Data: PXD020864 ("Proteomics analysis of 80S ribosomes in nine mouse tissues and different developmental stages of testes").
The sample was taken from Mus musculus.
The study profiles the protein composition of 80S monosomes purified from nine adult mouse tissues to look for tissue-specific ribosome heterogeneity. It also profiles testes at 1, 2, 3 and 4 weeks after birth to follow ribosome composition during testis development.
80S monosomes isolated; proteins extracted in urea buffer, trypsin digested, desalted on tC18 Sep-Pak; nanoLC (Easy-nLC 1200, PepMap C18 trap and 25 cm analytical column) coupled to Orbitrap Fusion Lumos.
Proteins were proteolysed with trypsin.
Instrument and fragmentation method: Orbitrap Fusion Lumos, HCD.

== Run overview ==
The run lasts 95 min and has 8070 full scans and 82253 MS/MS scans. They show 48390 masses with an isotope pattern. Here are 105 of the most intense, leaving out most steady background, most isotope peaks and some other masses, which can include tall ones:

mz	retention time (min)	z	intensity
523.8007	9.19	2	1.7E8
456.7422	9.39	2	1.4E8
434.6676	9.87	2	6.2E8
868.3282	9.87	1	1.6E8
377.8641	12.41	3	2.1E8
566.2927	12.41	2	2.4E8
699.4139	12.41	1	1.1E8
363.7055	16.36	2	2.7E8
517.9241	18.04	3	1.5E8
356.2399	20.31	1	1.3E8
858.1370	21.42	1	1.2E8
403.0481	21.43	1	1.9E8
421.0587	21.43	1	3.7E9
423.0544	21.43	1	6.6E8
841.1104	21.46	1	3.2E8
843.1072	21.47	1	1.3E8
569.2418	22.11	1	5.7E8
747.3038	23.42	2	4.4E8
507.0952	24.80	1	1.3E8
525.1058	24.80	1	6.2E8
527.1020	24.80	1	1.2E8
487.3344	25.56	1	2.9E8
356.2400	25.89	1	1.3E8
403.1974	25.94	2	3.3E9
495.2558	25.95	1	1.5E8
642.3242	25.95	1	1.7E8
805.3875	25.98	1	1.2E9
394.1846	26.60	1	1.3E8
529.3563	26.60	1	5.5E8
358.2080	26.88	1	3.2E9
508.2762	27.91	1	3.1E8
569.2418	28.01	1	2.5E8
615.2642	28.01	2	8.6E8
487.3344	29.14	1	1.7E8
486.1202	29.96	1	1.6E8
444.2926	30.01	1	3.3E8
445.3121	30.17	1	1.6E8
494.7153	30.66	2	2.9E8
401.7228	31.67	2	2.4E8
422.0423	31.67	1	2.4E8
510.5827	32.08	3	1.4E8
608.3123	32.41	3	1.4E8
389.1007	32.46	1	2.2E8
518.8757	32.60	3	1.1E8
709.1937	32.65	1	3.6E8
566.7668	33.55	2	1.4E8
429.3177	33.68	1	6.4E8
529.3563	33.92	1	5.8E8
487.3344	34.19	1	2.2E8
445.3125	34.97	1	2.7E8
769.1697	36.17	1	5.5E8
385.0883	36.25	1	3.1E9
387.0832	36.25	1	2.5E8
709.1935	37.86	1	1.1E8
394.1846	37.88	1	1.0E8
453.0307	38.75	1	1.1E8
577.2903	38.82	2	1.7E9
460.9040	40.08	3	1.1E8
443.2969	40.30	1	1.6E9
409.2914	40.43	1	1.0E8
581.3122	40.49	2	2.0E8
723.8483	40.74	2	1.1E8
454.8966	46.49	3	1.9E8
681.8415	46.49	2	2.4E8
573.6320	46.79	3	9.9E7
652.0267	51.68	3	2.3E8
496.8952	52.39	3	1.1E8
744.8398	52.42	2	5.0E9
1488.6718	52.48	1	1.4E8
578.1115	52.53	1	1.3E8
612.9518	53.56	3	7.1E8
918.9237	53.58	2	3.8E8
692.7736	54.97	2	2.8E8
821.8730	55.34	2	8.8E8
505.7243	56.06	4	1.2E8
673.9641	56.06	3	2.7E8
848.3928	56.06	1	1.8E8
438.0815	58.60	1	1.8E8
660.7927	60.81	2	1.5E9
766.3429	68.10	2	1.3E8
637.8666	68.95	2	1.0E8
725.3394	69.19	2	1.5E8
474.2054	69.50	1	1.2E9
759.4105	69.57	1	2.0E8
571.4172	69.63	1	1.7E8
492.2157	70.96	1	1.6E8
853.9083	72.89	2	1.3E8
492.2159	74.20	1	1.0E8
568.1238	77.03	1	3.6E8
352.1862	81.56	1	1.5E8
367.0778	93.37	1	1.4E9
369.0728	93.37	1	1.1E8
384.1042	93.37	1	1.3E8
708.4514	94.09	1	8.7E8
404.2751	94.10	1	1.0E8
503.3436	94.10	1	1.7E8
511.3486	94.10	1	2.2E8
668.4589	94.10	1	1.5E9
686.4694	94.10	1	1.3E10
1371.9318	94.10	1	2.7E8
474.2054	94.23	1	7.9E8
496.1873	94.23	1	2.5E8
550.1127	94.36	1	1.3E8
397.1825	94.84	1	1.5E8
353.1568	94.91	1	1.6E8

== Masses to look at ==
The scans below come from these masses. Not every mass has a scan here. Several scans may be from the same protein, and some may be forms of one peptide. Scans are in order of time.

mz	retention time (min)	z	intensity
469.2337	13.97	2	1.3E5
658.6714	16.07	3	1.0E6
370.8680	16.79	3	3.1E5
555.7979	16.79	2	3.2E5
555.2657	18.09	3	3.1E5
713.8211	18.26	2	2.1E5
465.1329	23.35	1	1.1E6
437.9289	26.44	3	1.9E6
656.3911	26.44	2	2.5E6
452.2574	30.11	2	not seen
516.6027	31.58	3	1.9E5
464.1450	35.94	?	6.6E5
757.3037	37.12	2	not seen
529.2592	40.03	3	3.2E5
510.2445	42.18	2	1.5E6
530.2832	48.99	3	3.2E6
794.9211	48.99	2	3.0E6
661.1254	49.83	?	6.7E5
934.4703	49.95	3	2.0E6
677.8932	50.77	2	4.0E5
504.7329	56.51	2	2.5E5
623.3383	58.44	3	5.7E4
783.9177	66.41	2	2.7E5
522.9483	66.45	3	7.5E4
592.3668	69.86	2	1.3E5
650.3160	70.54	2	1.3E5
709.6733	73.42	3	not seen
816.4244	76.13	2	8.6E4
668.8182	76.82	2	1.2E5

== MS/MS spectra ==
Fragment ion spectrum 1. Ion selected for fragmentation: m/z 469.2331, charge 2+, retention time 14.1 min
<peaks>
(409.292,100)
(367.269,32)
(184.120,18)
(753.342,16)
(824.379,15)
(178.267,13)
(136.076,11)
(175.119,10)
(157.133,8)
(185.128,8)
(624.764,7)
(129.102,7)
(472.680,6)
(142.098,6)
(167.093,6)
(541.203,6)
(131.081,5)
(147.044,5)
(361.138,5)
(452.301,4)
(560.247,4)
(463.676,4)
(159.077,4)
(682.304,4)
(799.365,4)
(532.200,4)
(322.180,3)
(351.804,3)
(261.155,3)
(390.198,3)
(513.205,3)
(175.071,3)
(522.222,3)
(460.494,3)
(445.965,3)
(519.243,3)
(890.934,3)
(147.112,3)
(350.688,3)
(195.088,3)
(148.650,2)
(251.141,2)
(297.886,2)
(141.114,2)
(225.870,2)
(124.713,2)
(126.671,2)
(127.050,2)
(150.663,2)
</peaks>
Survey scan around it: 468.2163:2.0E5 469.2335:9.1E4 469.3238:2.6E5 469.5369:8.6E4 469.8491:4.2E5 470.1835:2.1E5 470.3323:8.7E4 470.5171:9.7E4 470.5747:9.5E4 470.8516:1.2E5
Fragment assignments:
| m/z | ion |
|---|---|
| 129.102 | y1-H2O |
| 136.076 | immonium Y |
| 147.112 | y1 |
| 157.133 | a2 |
| 185.128 | b2 |
| 261.155 | y3 |
| 390.198 | y4 |
| 519.243 | y5 |
| 682.304 | y6 |
| 753.342 | y7 |
| 824.379 | y8 |
Sequence: IAAYEEGGK
ID confidence: secure
Close rivals: none

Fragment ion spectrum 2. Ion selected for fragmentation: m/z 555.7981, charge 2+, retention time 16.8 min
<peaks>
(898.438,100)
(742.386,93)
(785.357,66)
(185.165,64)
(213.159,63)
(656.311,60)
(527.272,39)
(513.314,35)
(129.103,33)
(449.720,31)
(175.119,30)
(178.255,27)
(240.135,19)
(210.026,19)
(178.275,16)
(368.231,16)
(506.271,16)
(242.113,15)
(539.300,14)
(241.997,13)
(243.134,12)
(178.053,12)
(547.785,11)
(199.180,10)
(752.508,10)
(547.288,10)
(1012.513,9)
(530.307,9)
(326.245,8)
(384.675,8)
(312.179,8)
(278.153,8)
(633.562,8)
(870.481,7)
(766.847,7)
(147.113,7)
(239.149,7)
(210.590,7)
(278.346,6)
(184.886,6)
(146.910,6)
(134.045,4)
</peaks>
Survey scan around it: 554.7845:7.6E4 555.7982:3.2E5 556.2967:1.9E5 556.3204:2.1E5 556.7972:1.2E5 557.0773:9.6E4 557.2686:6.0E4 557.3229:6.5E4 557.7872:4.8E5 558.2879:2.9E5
Fragment assignments:
| m/z | ion |
|---|---|
| 175.119 | y1 |
| 185.165 | a2 |
| 213.159 | b2 |
| 243.134 | internal LE |
| 312.179 | y2 |
| 326.245 | b3 |
| 449.720 | y8(2+) |
| 506.271 | y9(2+) |
| 527.272 | y5 |
| 547.288 | prec-NH3(2+) |
| 547.785 | prec-NH3(2+) iso1 |
| 656.311 | y6 |
| 785.357 | y7 |
| 898.438 | y8 |
Sequence: VLLEEGSAHR
ID confidence: secure
Close rivals: none

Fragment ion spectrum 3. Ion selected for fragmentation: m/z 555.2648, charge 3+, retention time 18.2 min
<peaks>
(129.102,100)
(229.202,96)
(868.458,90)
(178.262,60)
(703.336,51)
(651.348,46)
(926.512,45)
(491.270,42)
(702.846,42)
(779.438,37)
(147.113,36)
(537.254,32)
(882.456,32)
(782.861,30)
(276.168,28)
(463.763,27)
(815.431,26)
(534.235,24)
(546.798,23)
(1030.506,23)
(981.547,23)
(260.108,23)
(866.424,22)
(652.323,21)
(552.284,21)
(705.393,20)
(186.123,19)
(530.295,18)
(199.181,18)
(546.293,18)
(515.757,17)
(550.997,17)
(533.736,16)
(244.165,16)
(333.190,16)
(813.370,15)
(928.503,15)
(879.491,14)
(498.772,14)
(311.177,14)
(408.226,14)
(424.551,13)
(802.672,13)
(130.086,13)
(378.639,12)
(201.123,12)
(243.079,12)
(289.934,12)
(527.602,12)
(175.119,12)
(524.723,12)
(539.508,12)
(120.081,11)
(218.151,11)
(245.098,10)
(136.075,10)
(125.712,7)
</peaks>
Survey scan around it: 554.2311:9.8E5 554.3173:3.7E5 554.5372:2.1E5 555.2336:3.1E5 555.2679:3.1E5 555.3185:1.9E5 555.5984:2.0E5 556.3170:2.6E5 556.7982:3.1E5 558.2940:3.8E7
Fragment assignments:
| m/z | ion |
|---|---|
| 129.102 | y1-H2O |
| 130.086 | y1-NH3 |
| 147.113 | y1 |
| 201.123 | y2-NH3 |
| 218.151 | y2 |
| 260.108 | b2 |
| 515.757 | y9(2+) |
| 652.323 | y12(2+) |
| 702.846 | y13(2+) |
| 782.861 | y14(2+) |
| 1030.506 | y9 |
Sequence: VC[+57.0215]TSSVHSESC[+57.0215]VIAK
ID confidence: probable
Close rivals: none

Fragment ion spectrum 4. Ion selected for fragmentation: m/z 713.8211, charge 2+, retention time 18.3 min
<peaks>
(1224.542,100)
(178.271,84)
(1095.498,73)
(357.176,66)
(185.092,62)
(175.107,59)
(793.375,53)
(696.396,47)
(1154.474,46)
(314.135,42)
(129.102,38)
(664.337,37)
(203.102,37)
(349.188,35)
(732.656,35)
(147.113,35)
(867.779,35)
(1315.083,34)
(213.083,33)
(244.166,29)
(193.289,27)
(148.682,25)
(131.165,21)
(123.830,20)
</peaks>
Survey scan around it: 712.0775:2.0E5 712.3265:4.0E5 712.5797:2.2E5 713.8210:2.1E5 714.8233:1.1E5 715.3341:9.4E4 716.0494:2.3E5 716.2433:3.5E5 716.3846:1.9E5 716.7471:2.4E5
Fragment assignments:
| m/z | ion |
|---|---|
| 129.102 | y1-H2O |
| 147.113 | y1 |
| 175.107 | a2 |
| 185.092 | b2-H2O |
| 203.102 | b2 |
| 314.135 | b3-H2O |
| 349.188 | y3 |
| 664.337 | y6 |
| 793.375 | y7 |
| 1095.498 | y10 |
| 1224.542 | y11 |
Sequence: TTESSQESEVMAK
ID confidence: secure
Close rivals: none

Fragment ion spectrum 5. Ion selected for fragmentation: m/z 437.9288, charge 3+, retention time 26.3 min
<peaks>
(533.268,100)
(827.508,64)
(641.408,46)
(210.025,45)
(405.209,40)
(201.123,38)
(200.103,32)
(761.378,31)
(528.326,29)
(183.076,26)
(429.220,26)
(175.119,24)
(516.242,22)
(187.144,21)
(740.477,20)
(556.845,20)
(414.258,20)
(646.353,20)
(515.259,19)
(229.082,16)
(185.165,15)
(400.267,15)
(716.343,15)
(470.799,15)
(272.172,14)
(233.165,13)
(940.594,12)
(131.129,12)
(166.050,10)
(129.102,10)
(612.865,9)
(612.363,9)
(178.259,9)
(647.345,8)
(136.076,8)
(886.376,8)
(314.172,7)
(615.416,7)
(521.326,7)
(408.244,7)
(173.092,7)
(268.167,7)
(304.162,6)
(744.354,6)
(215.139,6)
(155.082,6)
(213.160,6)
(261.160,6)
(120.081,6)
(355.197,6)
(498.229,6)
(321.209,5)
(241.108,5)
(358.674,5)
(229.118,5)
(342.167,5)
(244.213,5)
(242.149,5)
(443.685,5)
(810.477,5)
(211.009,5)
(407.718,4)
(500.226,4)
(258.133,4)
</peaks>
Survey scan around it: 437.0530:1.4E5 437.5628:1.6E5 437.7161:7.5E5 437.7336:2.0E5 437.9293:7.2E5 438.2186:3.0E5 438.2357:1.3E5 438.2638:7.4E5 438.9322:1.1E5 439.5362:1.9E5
Fragment assignments:
| m/z | ion |
|---|---|
| 175.119 | y1 |
| 183.076 | b2-NH3 |
| 200.103 | b2 |
| 272.172 | y2 |
| 321.209 | y5(2+) |
| 400.267 | y3 |
| 414.258 | y7(2+) |
| 470.799 | y8(2+) |
| 521.326 | y9(2+) |
| 528.326 | y4 |
| 556.845 | y10(2+) |
| 612.363 | y11-NH3(2+) |
| 612.865 | y11-NH3(2+) iso1 |
| 641.408 | y5 |
| 740.477 | y6 |
| 810.477 | y7-NH3 |
| 827.508 | y7 |
| 940.594 | y8 |
Sequence: AQATISVLQKPR
ID confidence: secure
Close rivals: none

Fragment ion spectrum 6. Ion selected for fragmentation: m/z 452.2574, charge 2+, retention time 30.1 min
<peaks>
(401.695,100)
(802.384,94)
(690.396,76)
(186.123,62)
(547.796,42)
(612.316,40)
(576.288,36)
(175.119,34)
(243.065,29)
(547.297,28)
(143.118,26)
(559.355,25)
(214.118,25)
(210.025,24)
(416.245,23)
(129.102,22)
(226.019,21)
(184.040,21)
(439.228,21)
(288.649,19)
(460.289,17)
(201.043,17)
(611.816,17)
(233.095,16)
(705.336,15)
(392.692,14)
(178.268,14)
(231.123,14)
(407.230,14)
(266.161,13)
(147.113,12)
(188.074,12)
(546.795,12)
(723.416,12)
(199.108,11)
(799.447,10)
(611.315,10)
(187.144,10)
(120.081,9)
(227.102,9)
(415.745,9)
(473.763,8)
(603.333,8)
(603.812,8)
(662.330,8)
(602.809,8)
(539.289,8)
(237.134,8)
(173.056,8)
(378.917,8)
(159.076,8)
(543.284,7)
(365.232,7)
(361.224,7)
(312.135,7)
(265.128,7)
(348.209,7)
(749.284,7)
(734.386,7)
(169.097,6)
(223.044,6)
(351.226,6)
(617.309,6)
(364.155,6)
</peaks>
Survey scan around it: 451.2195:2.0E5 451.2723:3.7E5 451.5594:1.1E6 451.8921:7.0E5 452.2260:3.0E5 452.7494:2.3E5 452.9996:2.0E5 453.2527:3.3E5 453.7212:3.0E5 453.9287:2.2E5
Fragment assignments:
| m/z | ion |
|---|---|
| 175.119 | y1 |
| 186.123 | a2 |
| 214.118 | b2 |
| 361.224 | y3 |
| 460.289 | y4 |
| 559.355 | y5 |
| 690.396 | y6 |
Sequence: NVMVVVSR
ID confidence: secure
Close rivals: none
Likely also present: KHVLSGTLGIPEHTYR (4+, m/z 452.75): b2 266.161, b3 365.232, y3 439.228, y4 576.288, y5 705.336, b7 723.416, y6 802.384

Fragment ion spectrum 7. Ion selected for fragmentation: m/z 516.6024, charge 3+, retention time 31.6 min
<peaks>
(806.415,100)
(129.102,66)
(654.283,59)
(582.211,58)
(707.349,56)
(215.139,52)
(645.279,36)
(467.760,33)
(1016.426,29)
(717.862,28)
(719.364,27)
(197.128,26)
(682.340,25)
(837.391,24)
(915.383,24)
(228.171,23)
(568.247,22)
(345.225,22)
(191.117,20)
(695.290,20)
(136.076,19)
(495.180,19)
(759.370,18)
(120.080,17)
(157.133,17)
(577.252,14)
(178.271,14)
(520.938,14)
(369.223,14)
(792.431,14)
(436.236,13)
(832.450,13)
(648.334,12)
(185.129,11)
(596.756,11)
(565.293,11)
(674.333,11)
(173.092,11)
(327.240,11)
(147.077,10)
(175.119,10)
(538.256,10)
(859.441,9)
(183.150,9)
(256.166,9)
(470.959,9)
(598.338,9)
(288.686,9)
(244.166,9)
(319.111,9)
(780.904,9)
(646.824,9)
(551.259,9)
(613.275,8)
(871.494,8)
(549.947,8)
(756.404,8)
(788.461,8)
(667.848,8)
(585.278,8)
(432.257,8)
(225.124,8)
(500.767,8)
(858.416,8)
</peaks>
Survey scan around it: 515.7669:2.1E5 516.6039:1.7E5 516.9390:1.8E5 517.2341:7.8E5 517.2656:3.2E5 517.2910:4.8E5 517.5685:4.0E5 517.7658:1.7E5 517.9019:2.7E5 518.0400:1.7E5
Fragment assignments:
| m/z | ion |
|---|---|
| 120.080 | immonium F |
| 136.076 | immonium Y |
| 157.133 | a2 |
| 175.119 | y1 |
| 185.129 | b2 |
| 228.171 | a3 |
| 256.166 | b3 |
| 500.767 | y9(2+) |
| 565.293 | y10(2+) |
| 646.824 | y11(2+) |
| 682.340 | y12(2+) |
| 717.862 | y13(2+) |
| 871.494 | y8 |
Sequence: IAAYEEGGKFIGHR
ID confidence: secure
Close rivals: none

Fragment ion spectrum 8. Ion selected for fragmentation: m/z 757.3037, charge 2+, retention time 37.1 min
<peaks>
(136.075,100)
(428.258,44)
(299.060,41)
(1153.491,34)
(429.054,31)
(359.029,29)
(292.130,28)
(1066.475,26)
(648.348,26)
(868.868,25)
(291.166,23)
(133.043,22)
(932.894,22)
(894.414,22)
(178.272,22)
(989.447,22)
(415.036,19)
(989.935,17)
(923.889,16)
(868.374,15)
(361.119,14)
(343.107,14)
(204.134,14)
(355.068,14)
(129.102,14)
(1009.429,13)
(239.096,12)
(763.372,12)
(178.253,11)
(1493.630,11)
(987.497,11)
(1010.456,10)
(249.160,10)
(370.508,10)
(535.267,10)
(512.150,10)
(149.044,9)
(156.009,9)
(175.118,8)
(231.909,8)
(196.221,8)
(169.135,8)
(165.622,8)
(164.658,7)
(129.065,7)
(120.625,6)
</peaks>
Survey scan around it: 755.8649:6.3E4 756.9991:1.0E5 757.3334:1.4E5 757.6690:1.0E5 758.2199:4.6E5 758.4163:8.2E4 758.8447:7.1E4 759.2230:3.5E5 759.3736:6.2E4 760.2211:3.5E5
Fragment assignments:
| m/z | ion |
|---|---|
| 133.043 | immonium C(cam) |
| 136.075 | immonium Y |
| 175.118 | y1 |
| 343.107 | b3-H2O |
| 361.119 | b3 |
| 428.258 | y4 |
| 648.348 | y6 |
| 763.372 | y7 |
| 894.414 | y8 |
| 1009.429 | y9 |
| 1066.475 | y10 |
| 1153.491 | y11 |
Sequence: EAC[+57.0215]SGDMDGYPGVR
ID confidence: secure
Close rivals: none

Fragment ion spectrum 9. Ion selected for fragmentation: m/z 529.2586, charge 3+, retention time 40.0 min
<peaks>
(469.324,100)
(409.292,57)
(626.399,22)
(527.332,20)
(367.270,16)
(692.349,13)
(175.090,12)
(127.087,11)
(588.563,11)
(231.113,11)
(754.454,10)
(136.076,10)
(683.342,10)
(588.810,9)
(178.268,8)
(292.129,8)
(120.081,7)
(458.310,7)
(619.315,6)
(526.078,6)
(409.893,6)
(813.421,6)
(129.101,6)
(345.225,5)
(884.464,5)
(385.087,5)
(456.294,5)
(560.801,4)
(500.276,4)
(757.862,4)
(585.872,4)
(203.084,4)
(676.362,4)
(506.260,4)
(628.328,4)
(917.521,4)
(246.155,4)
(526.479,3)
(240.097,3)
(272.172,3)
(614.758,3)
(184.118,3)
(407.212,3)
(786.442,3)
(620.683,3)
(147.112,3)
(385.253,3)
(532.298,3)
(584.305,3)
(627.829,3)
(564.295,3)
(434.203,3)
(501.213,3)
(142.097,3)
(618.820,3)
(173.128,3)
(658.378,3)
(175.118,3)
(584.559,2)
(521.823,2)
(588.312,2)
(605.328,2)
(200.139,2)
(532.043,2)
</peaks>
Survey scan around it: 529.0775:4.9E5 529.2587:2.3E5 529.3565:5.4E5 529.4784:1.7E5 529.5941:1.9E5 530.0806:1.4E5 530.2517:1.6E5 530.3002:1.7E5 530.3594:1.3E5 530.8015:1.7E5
Fragment assignments:
| m/z | ion |
|---|---|
| 129.101 | y1-H2O |
| 147.112 | y1 |
| 175.090 | a2 |
| 203.084 | b2 |
| 407.212 | y8(2+) |
| 506.260 | y5 |
| 605.328 | y6 |
| 618.820 | y12-H2O(2+) |
| 619.315 | y12-NH3(2+) |
| 627.829 | y12(2+) |
| 628.328 | y12(2+) iso1 |
| 676.362 | y7 |
| 683.342 | y13-H2O(2+) |
| 692.349 | y13(2+) |
| 757.862 | y14(2+) |
| 813.421 | y8 |
| 884.464 | y9 |
Sequence: AMEQELAHAVNASSK
ID confidence: secure
Close rivals: none

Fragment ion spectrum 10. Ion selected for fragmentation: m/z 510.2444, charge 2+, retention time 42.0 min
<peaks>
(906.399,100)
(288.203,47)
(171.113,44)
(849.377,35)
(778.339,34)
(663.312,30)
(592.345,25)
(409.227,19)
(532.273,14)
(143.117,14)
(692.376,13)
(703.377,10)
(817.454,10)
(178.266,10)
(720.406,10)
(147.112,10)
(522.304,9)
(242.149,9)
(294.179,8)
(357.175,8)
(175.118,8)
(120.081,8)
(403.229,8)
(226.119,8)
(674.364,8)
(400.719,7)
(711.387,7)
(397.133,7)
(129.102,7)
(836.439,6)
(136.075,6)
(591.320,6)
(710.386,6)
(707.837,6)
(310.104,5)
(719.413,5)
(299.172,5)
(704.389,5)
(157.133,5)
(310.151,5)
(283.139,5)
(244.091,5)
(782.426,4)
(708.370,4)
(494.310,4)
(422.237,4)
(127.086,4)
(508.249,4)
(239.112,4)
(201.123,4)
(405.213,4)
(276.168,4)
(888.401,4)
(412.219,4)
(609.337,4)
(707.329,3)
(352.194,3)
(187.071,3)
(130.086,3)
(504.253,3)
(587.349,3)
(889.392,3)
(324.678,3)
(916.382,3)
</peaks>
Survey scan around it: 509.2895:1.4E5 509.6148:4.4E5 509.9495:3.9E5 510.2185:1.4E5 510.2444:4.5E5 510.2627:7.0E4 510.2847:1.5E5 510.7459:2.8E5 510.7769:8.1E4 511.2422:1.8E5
Fragment assignments:
| m/z | ion |
|---|---|
| 143.117 | a2 |
| 171.113 | b2 |
| 175.118 | y1 |
| 187.071 | internal AD |
| 242.149 | b3 |
| 244.091 | internal GAD |
| 288.203 | y2 |
| 357.175 | b4 |
| 403.229 | y3 |
| 532.273 | y4 |
| 663.312 | y5 |
| 778.339 | y6 |
| 849.377 | y7 |
| 906.399 | y8 |
Sequence: LGADMEDLR
ID confidence: secure
Close rivals: none
Likely also present: VATHLSTPQGLQFK (3+, m/z 509.62): y1 147.112, y2 294.179, y3 422.237, b5 522.304, y5 592.345, b6 609.337, b7 710.386, y6 720.406, y7 817.454

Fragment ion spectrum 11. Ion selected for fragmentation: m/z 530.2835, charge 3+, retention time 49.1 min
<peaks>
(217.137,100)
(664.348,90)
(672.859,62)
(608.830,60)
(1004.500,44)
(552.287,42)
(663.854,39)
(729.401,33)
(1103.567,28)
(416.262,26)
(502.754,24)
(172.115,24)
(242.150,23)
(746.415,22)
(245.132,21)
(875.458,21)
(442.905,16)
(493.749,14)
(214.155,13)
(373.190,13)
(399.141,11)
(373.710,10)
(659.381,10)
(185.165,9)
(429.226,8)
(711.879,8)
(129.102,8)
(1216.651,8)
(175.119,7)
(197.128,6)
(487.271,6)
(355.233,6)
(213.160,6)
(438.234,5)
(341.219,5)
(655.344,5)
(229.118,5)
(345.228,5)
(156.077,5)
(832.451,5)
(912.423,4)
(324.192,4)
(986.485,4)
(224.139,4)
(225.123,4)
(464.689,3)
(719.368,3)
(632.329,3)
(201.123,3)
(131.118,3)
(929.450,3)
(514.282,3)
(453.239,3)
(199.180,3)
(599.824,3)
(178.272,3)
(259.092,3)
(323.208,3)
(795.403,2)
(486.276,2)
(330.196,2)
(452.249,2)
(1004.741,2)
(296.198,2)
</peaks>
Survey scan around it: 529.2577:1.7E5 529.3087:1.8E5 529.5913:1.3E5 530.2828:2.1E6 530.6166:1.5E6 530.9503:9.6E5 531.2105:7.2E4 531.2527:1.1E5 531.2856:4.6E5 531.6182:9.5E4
Fragment assignments:
| m/z | ion |
|---|---|
| 175.119 | y1 |
| 185.165 | internal LV-CO |
| 201.123 | internal VE-CO |
| 213.160 | internal LV |
| 214.155 | internal LQ-CO |
| 217.137 | a2 |
| 229.118 | internal VE |
| 242.150 | internal LQ |
| 245.132 | b2 |
| 259.092 | internal EE |
| 330.196 | y6(2+) |
| 341.219 | internal QLV |
| 345.228 | y3 |
| 355.233 | internal LQL |
| 373.190 | b3 |
| 373.710 | y7(2+) |
| 416.262 | y4 |
| 429.226 | y8-H2O(2+) |
| 438.234 | y8(2+) |
| 486.276 | b4 |
| 493.749 | y9-H2O(2+) |
| 502.754 | y9(2+) |
| 552.287 | y10(2+) |
| 599.824 | y11-H2O(2+) |
| 608.830 | y11(2+) |
| 659.381 | y6 |
| 663.854 | y12-H2O(2+) |
| 664.348 | y12-NH3(2+) |
| 672.859 | y12(2+) |
| 729.401 | y13(2+) |
| 746.415 | y7 |
| 875.458 | y8 |
| 986.485 | y9-H2O |
| 1004.500 | y9 |
| 1103.567 | y10 |
| 1216.651 | y11 |
Sequence: MLQLVEESKDAGIR
ID confidence: secure
Close rivals: none

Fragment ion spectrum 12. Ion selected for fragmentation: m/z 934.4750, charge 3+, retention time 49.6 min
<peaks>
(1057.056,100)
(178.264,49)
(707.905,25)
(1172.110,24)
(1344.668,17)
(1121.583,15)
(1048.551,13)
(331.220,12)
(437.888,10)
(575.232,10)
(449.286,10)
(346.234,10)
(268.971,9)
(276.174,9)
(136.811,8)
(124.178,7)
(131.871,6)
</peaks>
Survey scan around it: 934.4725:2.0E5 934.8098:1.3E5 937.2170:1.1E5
Fragment assignments:
| m/z | ion |
|---|---|
| 331.220 | y2 |
| 707.905 | y13(2+) |
| 1048.551 | y19-NH3(2+) |
| 1057.056 | y19(2+) |
| 1121.583 | y20(2+) |
| 1172.110 | y21(2+) |
| 1344.668 | y24(2+) |
Sequence: ISEETQ[+0.9840]PETEELPPVAHGVPITDRR
ID confidence: probable
Close rivals: ISEETQPETEELPPVAHGVPITDRR isolated at M+1 (outside chance)
Deamidation and a 13C precursor both add about 1 Da.

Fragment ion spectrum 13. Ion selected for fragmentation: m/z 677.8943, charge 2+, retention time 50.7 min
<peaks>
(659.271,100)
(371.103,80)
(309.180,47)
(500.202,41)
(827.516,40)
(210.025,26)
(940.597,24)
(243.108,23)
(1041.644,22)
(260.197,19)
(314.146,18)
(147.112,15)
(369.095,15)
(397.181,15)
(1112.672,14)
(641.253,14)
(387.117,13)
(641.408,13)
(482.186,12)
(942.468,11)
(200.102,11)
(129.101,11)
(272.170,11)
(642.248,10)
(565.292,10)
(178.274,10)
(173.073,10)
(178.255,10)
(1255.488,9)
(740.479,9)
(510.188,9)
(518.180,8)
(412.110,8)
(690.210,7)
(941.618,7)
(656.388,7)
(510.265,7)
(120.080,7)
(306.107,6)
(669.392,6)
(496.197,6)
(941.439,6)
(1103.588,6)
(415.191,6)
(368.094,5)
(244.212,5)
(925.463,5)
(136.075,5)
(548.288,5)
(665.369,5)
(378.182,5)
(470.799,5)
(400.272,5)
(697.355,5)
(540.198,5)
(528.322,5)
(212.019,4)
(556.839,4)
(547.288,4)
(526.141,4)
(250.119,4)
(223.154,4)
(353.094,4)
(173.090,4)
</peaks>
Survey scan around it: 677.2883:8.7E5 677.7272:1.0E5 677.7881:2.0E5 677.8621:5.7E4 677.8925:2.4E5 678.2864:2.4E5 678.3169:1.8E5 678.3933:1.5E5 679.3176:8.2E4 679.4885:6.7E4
Against scan 5, this peptide measures about 43.01 Da heavier. Shared peaks include that scan's y3, y4, y5, y6, y7, y8, y8(2+) and y10(2+). Shifted by that mass: scan 5's b2 to 243.108.
Fragment assignments:
| m/z | ion |
|---|---|
| 243.108 | b2 |
| 272.170 | y2 |
| 314.146 | b3 |
| 397.181 | b4-H2O |
| 400.272 | y3 |
| 415.191 | b4 |
| 470.799 | y8(2+) |
| 510.265 | b5-H2O |
| 528.322 | y4 |
| 556.839 | y10(2+) |
| 641.408 | y5 |
| 669.392 | prec-NH3(2+) |
| 697.355 | b7-NH3 |
| 740.479 | y6 |
| 827.516 | y7 |
| 940.597 | y8 |
| 1041.644 | y9 |
| 1112.672 | y10 |
Sequence: [+43.0058]-AQATISVLQKPR
ID confidence: favoured
Close rivals: none

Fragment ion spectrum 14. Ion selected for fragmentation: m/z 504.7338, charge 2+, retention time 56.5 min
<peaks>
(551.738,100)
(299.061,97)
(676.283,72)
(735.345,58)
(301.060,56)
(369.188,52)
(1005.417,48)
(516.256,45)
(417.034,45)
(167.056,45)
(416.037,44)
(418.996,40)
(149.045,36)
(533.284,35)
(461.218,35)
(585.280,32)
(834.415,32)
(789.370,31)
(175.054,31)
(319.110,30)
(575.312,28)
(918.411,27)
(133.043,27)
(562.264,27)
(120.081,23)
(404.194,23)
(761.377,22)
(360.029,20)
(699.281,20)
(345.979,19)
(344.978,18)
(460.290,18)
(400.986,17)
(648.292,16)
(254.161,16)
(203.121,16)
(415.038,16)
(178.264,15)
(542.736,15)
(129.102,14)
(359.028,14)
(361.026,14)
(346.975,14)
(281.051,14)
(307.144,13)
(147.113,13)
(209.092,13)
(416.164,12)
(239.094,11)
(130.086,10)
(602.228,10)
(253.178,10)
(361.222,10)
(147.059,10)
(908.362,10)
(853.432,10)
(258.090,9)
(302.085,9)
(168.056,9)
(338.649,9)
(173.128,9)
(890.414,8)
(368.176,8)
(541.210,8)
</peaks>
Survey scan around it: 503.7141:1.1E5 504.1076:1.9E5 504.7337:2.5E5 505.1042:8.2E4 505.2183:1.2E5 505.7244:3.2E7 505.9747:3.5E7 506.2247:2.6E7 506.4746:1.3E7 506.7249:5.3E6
Fragment assignments: no ion series assigned
Sequence: unidentified

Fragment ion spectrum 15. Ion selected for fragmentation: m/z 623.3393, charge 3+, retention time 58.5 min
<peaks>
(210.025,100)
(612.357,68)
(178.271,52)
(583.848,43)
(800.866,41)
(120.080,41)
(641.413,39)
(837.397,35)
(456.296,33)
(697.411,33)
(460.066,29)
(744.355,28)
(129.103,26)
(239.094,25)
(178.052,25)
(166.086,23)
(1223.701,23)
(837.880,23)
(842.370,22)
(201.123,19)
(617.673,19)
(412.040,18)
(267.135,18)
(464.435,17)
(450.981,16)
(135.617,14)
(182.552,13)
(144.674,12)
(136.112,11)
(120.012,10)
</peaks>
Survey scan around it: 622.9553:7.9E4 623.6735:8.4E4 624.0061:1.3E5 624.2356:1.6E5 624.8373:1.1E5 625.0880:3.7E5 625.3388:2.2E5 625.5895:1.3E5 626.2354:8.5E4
Fragment assignments:
| m/z | ion |
|---|---|
| 201.123 | b2 |
| 456.296 | y4 |
| 583.848 | y11(2+) |
| 612.357 | y12(2+) |
| 617.673 | prec-NH3(3+) |
| 641.413 | y6 |
| 697.411 | y14(2+) |
| 1223.701 | y12 |
Sequence: LSC[+57.0215]NGLGPSDLLGKPLAR
ID confidence: probable
Close rivals: none

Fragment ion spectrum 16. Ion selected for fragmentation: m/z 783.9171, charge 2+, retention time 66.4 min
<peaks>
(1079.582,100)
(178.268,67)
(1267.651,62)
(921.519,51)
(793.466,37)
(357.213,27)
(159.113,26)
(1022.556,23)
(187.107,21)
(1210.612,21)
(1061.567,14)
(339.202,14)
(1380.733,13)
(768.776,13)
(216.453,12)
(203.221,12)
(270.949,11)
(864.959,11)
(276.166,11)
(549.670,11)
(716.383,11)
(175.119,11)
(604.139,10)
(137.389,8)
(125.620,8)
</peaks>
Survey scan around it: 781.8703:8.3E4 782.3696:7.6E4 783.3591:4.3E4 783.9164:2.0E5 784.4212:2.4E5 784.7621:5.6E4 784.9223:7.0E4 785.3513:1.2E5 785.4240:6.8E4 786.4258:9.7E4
Fragment assignments:
| m/z | ion |
|---|---|
| 159.113 | a2 |
| 175.119 | y1 |
| 187.107 | b2 |
| 276.166 | y2 |
| 339.202 | b4-H2O |
| 357.213 | b4 |
| 793.466 | y7 |
| 921.519 | y9 |
| 1022.556 | y10 |
| 1061.567 | y11-H2O |
| 1079.582 | y11 |
| 1210.612 | y12 |
| 1267.651 | y13 |
| 1380.733 | y14 |
Sequence: SVIGMGTGAGAYILTR
ID confidence: secure
Close rivals: none

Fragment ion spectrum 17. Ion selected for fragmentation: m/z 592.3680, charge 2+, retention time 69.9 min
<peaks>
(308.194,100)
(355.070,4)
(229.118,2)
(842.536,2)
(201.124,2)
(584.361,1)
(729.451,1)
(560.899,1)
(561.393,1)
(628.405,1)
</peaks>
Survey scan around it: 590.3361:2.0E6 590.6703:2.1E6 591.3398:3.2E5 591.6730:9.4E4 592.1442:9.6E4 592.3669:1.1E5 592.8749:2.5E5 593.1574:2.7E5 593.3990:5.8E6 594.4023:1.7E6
Fragment assignments:
| m/z | ion |
|---|---|
| 201.124 | a2 |
| 229.118 | b2 |
| 628.405 | y6 |
| 729.451 | y7 |
| 842.536 | y8 |
Sequence: DLIITPATVLK
ID confidence: probable
Close rivals: none

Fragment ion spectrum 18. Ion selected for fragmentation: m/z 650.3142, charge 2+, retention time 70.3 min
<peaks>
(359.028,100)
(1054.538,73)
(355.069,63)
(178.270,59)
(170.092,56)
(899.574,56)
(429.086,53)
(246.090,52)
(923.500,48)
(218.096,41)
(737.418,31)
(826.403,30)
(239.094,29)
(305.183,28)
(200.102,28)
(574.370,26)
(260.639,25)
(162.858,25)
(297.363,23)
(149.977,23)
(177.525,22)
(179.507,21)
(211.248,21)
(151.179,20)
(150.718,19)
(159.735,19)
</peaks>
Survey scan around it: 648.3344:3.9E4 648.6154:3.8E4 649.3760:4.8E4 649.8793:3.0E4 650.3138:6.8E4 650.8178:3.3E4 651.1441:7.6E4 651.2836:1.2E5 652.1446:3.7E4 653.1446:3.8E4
Fragment assignments:
| m/z | ion |
|---|---|
| 218.096 | a2 |
| 246.090 | b2 |
| 305.183 | y3 |
| 737.418 | y7 |
| 923.500 | y8 |
| 1054.538 | y9 |
Sequence: NMMWYGVLGTK
ID confidence: probable
Close rivals: none

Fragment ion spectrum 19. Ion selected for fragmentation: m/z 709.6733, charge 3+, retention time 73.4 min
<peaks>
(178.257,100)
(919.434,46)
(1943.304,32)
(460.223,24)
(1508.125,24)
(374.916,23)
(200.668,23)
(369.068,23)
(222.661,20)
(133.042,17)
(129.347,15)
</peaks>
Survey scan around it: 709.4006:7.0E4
Fragment assignments:
| m/z | ion |
|---|---|
| 133.042 | immonium C(cam) |
| 460.223 | y9(2+) |
| 919.434 | b8 |
Sequence: QDISYNVVC[+57.0215]KKC[+57.0215]GAGDPSK isolated at M+1
ID confidence: uncertain
Close rivals: none

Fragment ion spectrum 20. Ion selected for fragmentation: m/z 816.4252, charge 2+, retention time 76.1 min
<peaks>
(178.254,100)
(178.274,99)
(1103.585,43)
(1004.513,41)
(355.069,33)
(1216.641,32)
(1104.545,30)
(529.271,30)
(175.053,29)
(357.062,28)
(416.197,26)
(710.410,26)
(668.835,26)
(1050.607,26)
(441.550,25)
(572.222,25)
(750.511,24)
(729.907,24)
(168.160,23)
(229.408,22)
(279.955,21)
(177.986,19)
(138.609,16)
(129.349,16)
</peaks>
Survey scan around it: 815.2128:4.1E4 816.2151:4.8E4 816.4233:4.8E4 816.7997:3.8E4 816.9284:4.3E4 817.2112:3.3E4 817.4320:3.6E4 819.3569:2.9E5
Fragment assignments:
| m/z | ion |
|---|---|
| 175.053 | b1 |
| 416.197 | b3 |
| 529.271 | b4 |
| 1004.513 | y9 |
| 1103.585 | y10 |
| 1216.641 | y11 |
Sequence: [+43.0058]-MLQLVEESKDAGIR
ID confidence: outside chance
Close rivals: none

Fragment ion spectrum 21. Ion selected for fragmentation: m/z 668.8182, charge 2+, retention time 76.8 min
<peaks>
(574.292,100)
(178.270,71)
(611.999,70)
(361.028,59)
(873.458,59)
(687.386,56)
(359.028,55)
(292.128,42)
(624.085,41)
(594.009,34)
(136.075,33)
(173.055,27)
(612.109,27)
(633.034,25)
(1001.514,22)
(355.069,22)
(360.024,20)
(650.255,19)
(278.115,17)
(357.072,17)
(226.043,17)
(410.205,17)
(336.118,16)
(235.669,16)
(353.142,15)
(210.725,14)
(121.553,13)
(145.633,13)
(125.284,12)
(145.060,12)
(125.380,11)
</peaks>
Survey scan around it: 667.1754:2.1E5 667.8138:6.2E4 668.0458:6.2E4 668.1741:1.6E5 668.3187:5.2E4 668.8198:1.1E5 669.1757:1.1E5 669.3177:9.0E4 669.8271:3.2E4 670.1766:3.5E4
Fragment assignments:
| m/z | ion |
|---|---|
| 136.075 | immonium Y |
| 145.060 | a1 |
| 173.055 | b1 |
| 336.118 | b2 |
| 574.292 | y5 |
| 650.255 | b4 |
| 873.458 | y7 |
| 1001.514 | y8 |
Sequence: [+43.0058]-EYQWIGLNDR
ID confidence: probable
Close rivals: none

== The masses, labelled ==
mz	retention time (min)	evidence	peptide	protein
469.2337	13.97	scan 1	IAAYEEGGK	Plcb1
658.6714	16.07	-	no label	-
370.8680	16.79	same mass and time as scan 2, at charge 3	VLLEEGSAHR	Ubl4a
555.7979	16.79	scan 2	VLLEEGSAHR	Ubl4a
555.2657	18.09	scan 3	VC[+57.0215]TSSVHSESC[+57.0215]VIAK	Dgkd
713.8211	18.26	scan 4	TTESSQESEVMAK	Dgkd
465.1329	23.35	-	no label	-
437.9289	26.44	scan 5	AQATISVLQKPR	Nptn
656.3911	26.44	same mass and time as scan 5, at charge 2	AQATISVLQKPR	Nptn
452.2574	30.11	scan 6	NVMVVVSR	Impact
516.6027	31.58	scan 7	IAAYEEGGKFIGHR	Plcb1
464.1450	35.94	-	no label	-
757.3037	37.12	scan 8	EAC[+57.0215]SGDMDGYPGVR	Bcan
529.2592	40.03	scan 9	AMEQELAHAVNASSK	Dgkd
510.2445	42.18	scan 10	LGADMEDLR	Apoe
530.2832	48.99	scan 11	MLQLVEESKDAGIR	Snap25
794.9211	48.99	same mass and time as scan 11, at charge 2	MLQLVEESKDAGIR	Snap25
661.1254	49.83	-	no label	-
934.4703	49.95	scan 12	ISEETQ[+0.9840]PETEELPPVAHGVPITDRR	Impact
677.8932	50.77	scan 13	[+43.0058]-AQATISVLQKPR (uncertain)	Nptn, if the peptide is right
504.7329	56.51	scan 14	no label	-
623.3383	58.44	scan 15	LSC[+57.0215]NGLGPSDLLGKPLAR	Pde2a
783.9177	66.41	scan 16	SVIGMGTGAGAYILTR	Ndrg1
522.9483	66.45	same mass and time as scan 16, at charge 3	SVIGMGTGAGAYILTR	Ndrg1
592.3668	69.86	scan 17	DLIITPATVLK	Bcat1
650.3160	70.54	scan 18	NMMWYGVLGTK	Dgkd
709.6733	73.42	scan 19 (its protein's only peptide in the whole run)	QDISYNVVC[+57.0215]KKC[+57.0215]GAGDPSK isolated at M+1 (only a guess)	Epha4, if the peptide is right (rests on one peptide)
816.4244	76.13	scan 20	[+43.0058]-MLQLVEESKDAGIR (only a guess)	Snap25, if the peptide is right
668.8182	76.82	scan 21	[+43.0058]-EYQWIGLNDR	Bcan

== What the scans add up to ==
- Scans 1 and 7: 2 peptides of 1-phosphatidylinositol 4,5-bisphosphate phosphodiesterase beta-1 (Plcb1, Q9Z1B3). These scans cover residues 747-760 of its 1216 residues.
- Scans 3, 4, 9 and 18: 4 peptides of Diacylglycerol kinase delta (Dgkd, E9PUQ8). These scans cover residues 525-537, 662-676, 799-809 and 1006-1020 of its 1220 residues.
- Scans 6 and 12: 2 peptides of Protein IMPACT (Impact, O55091). These scans cover residues 158-182 and 258-265 of its 318 residues.
- Scans 8 and 21: 2 peptides of Brevican core protein (Bcan, Q61361). These scans cover residues 221-234 and 717-726 of its 883 residues.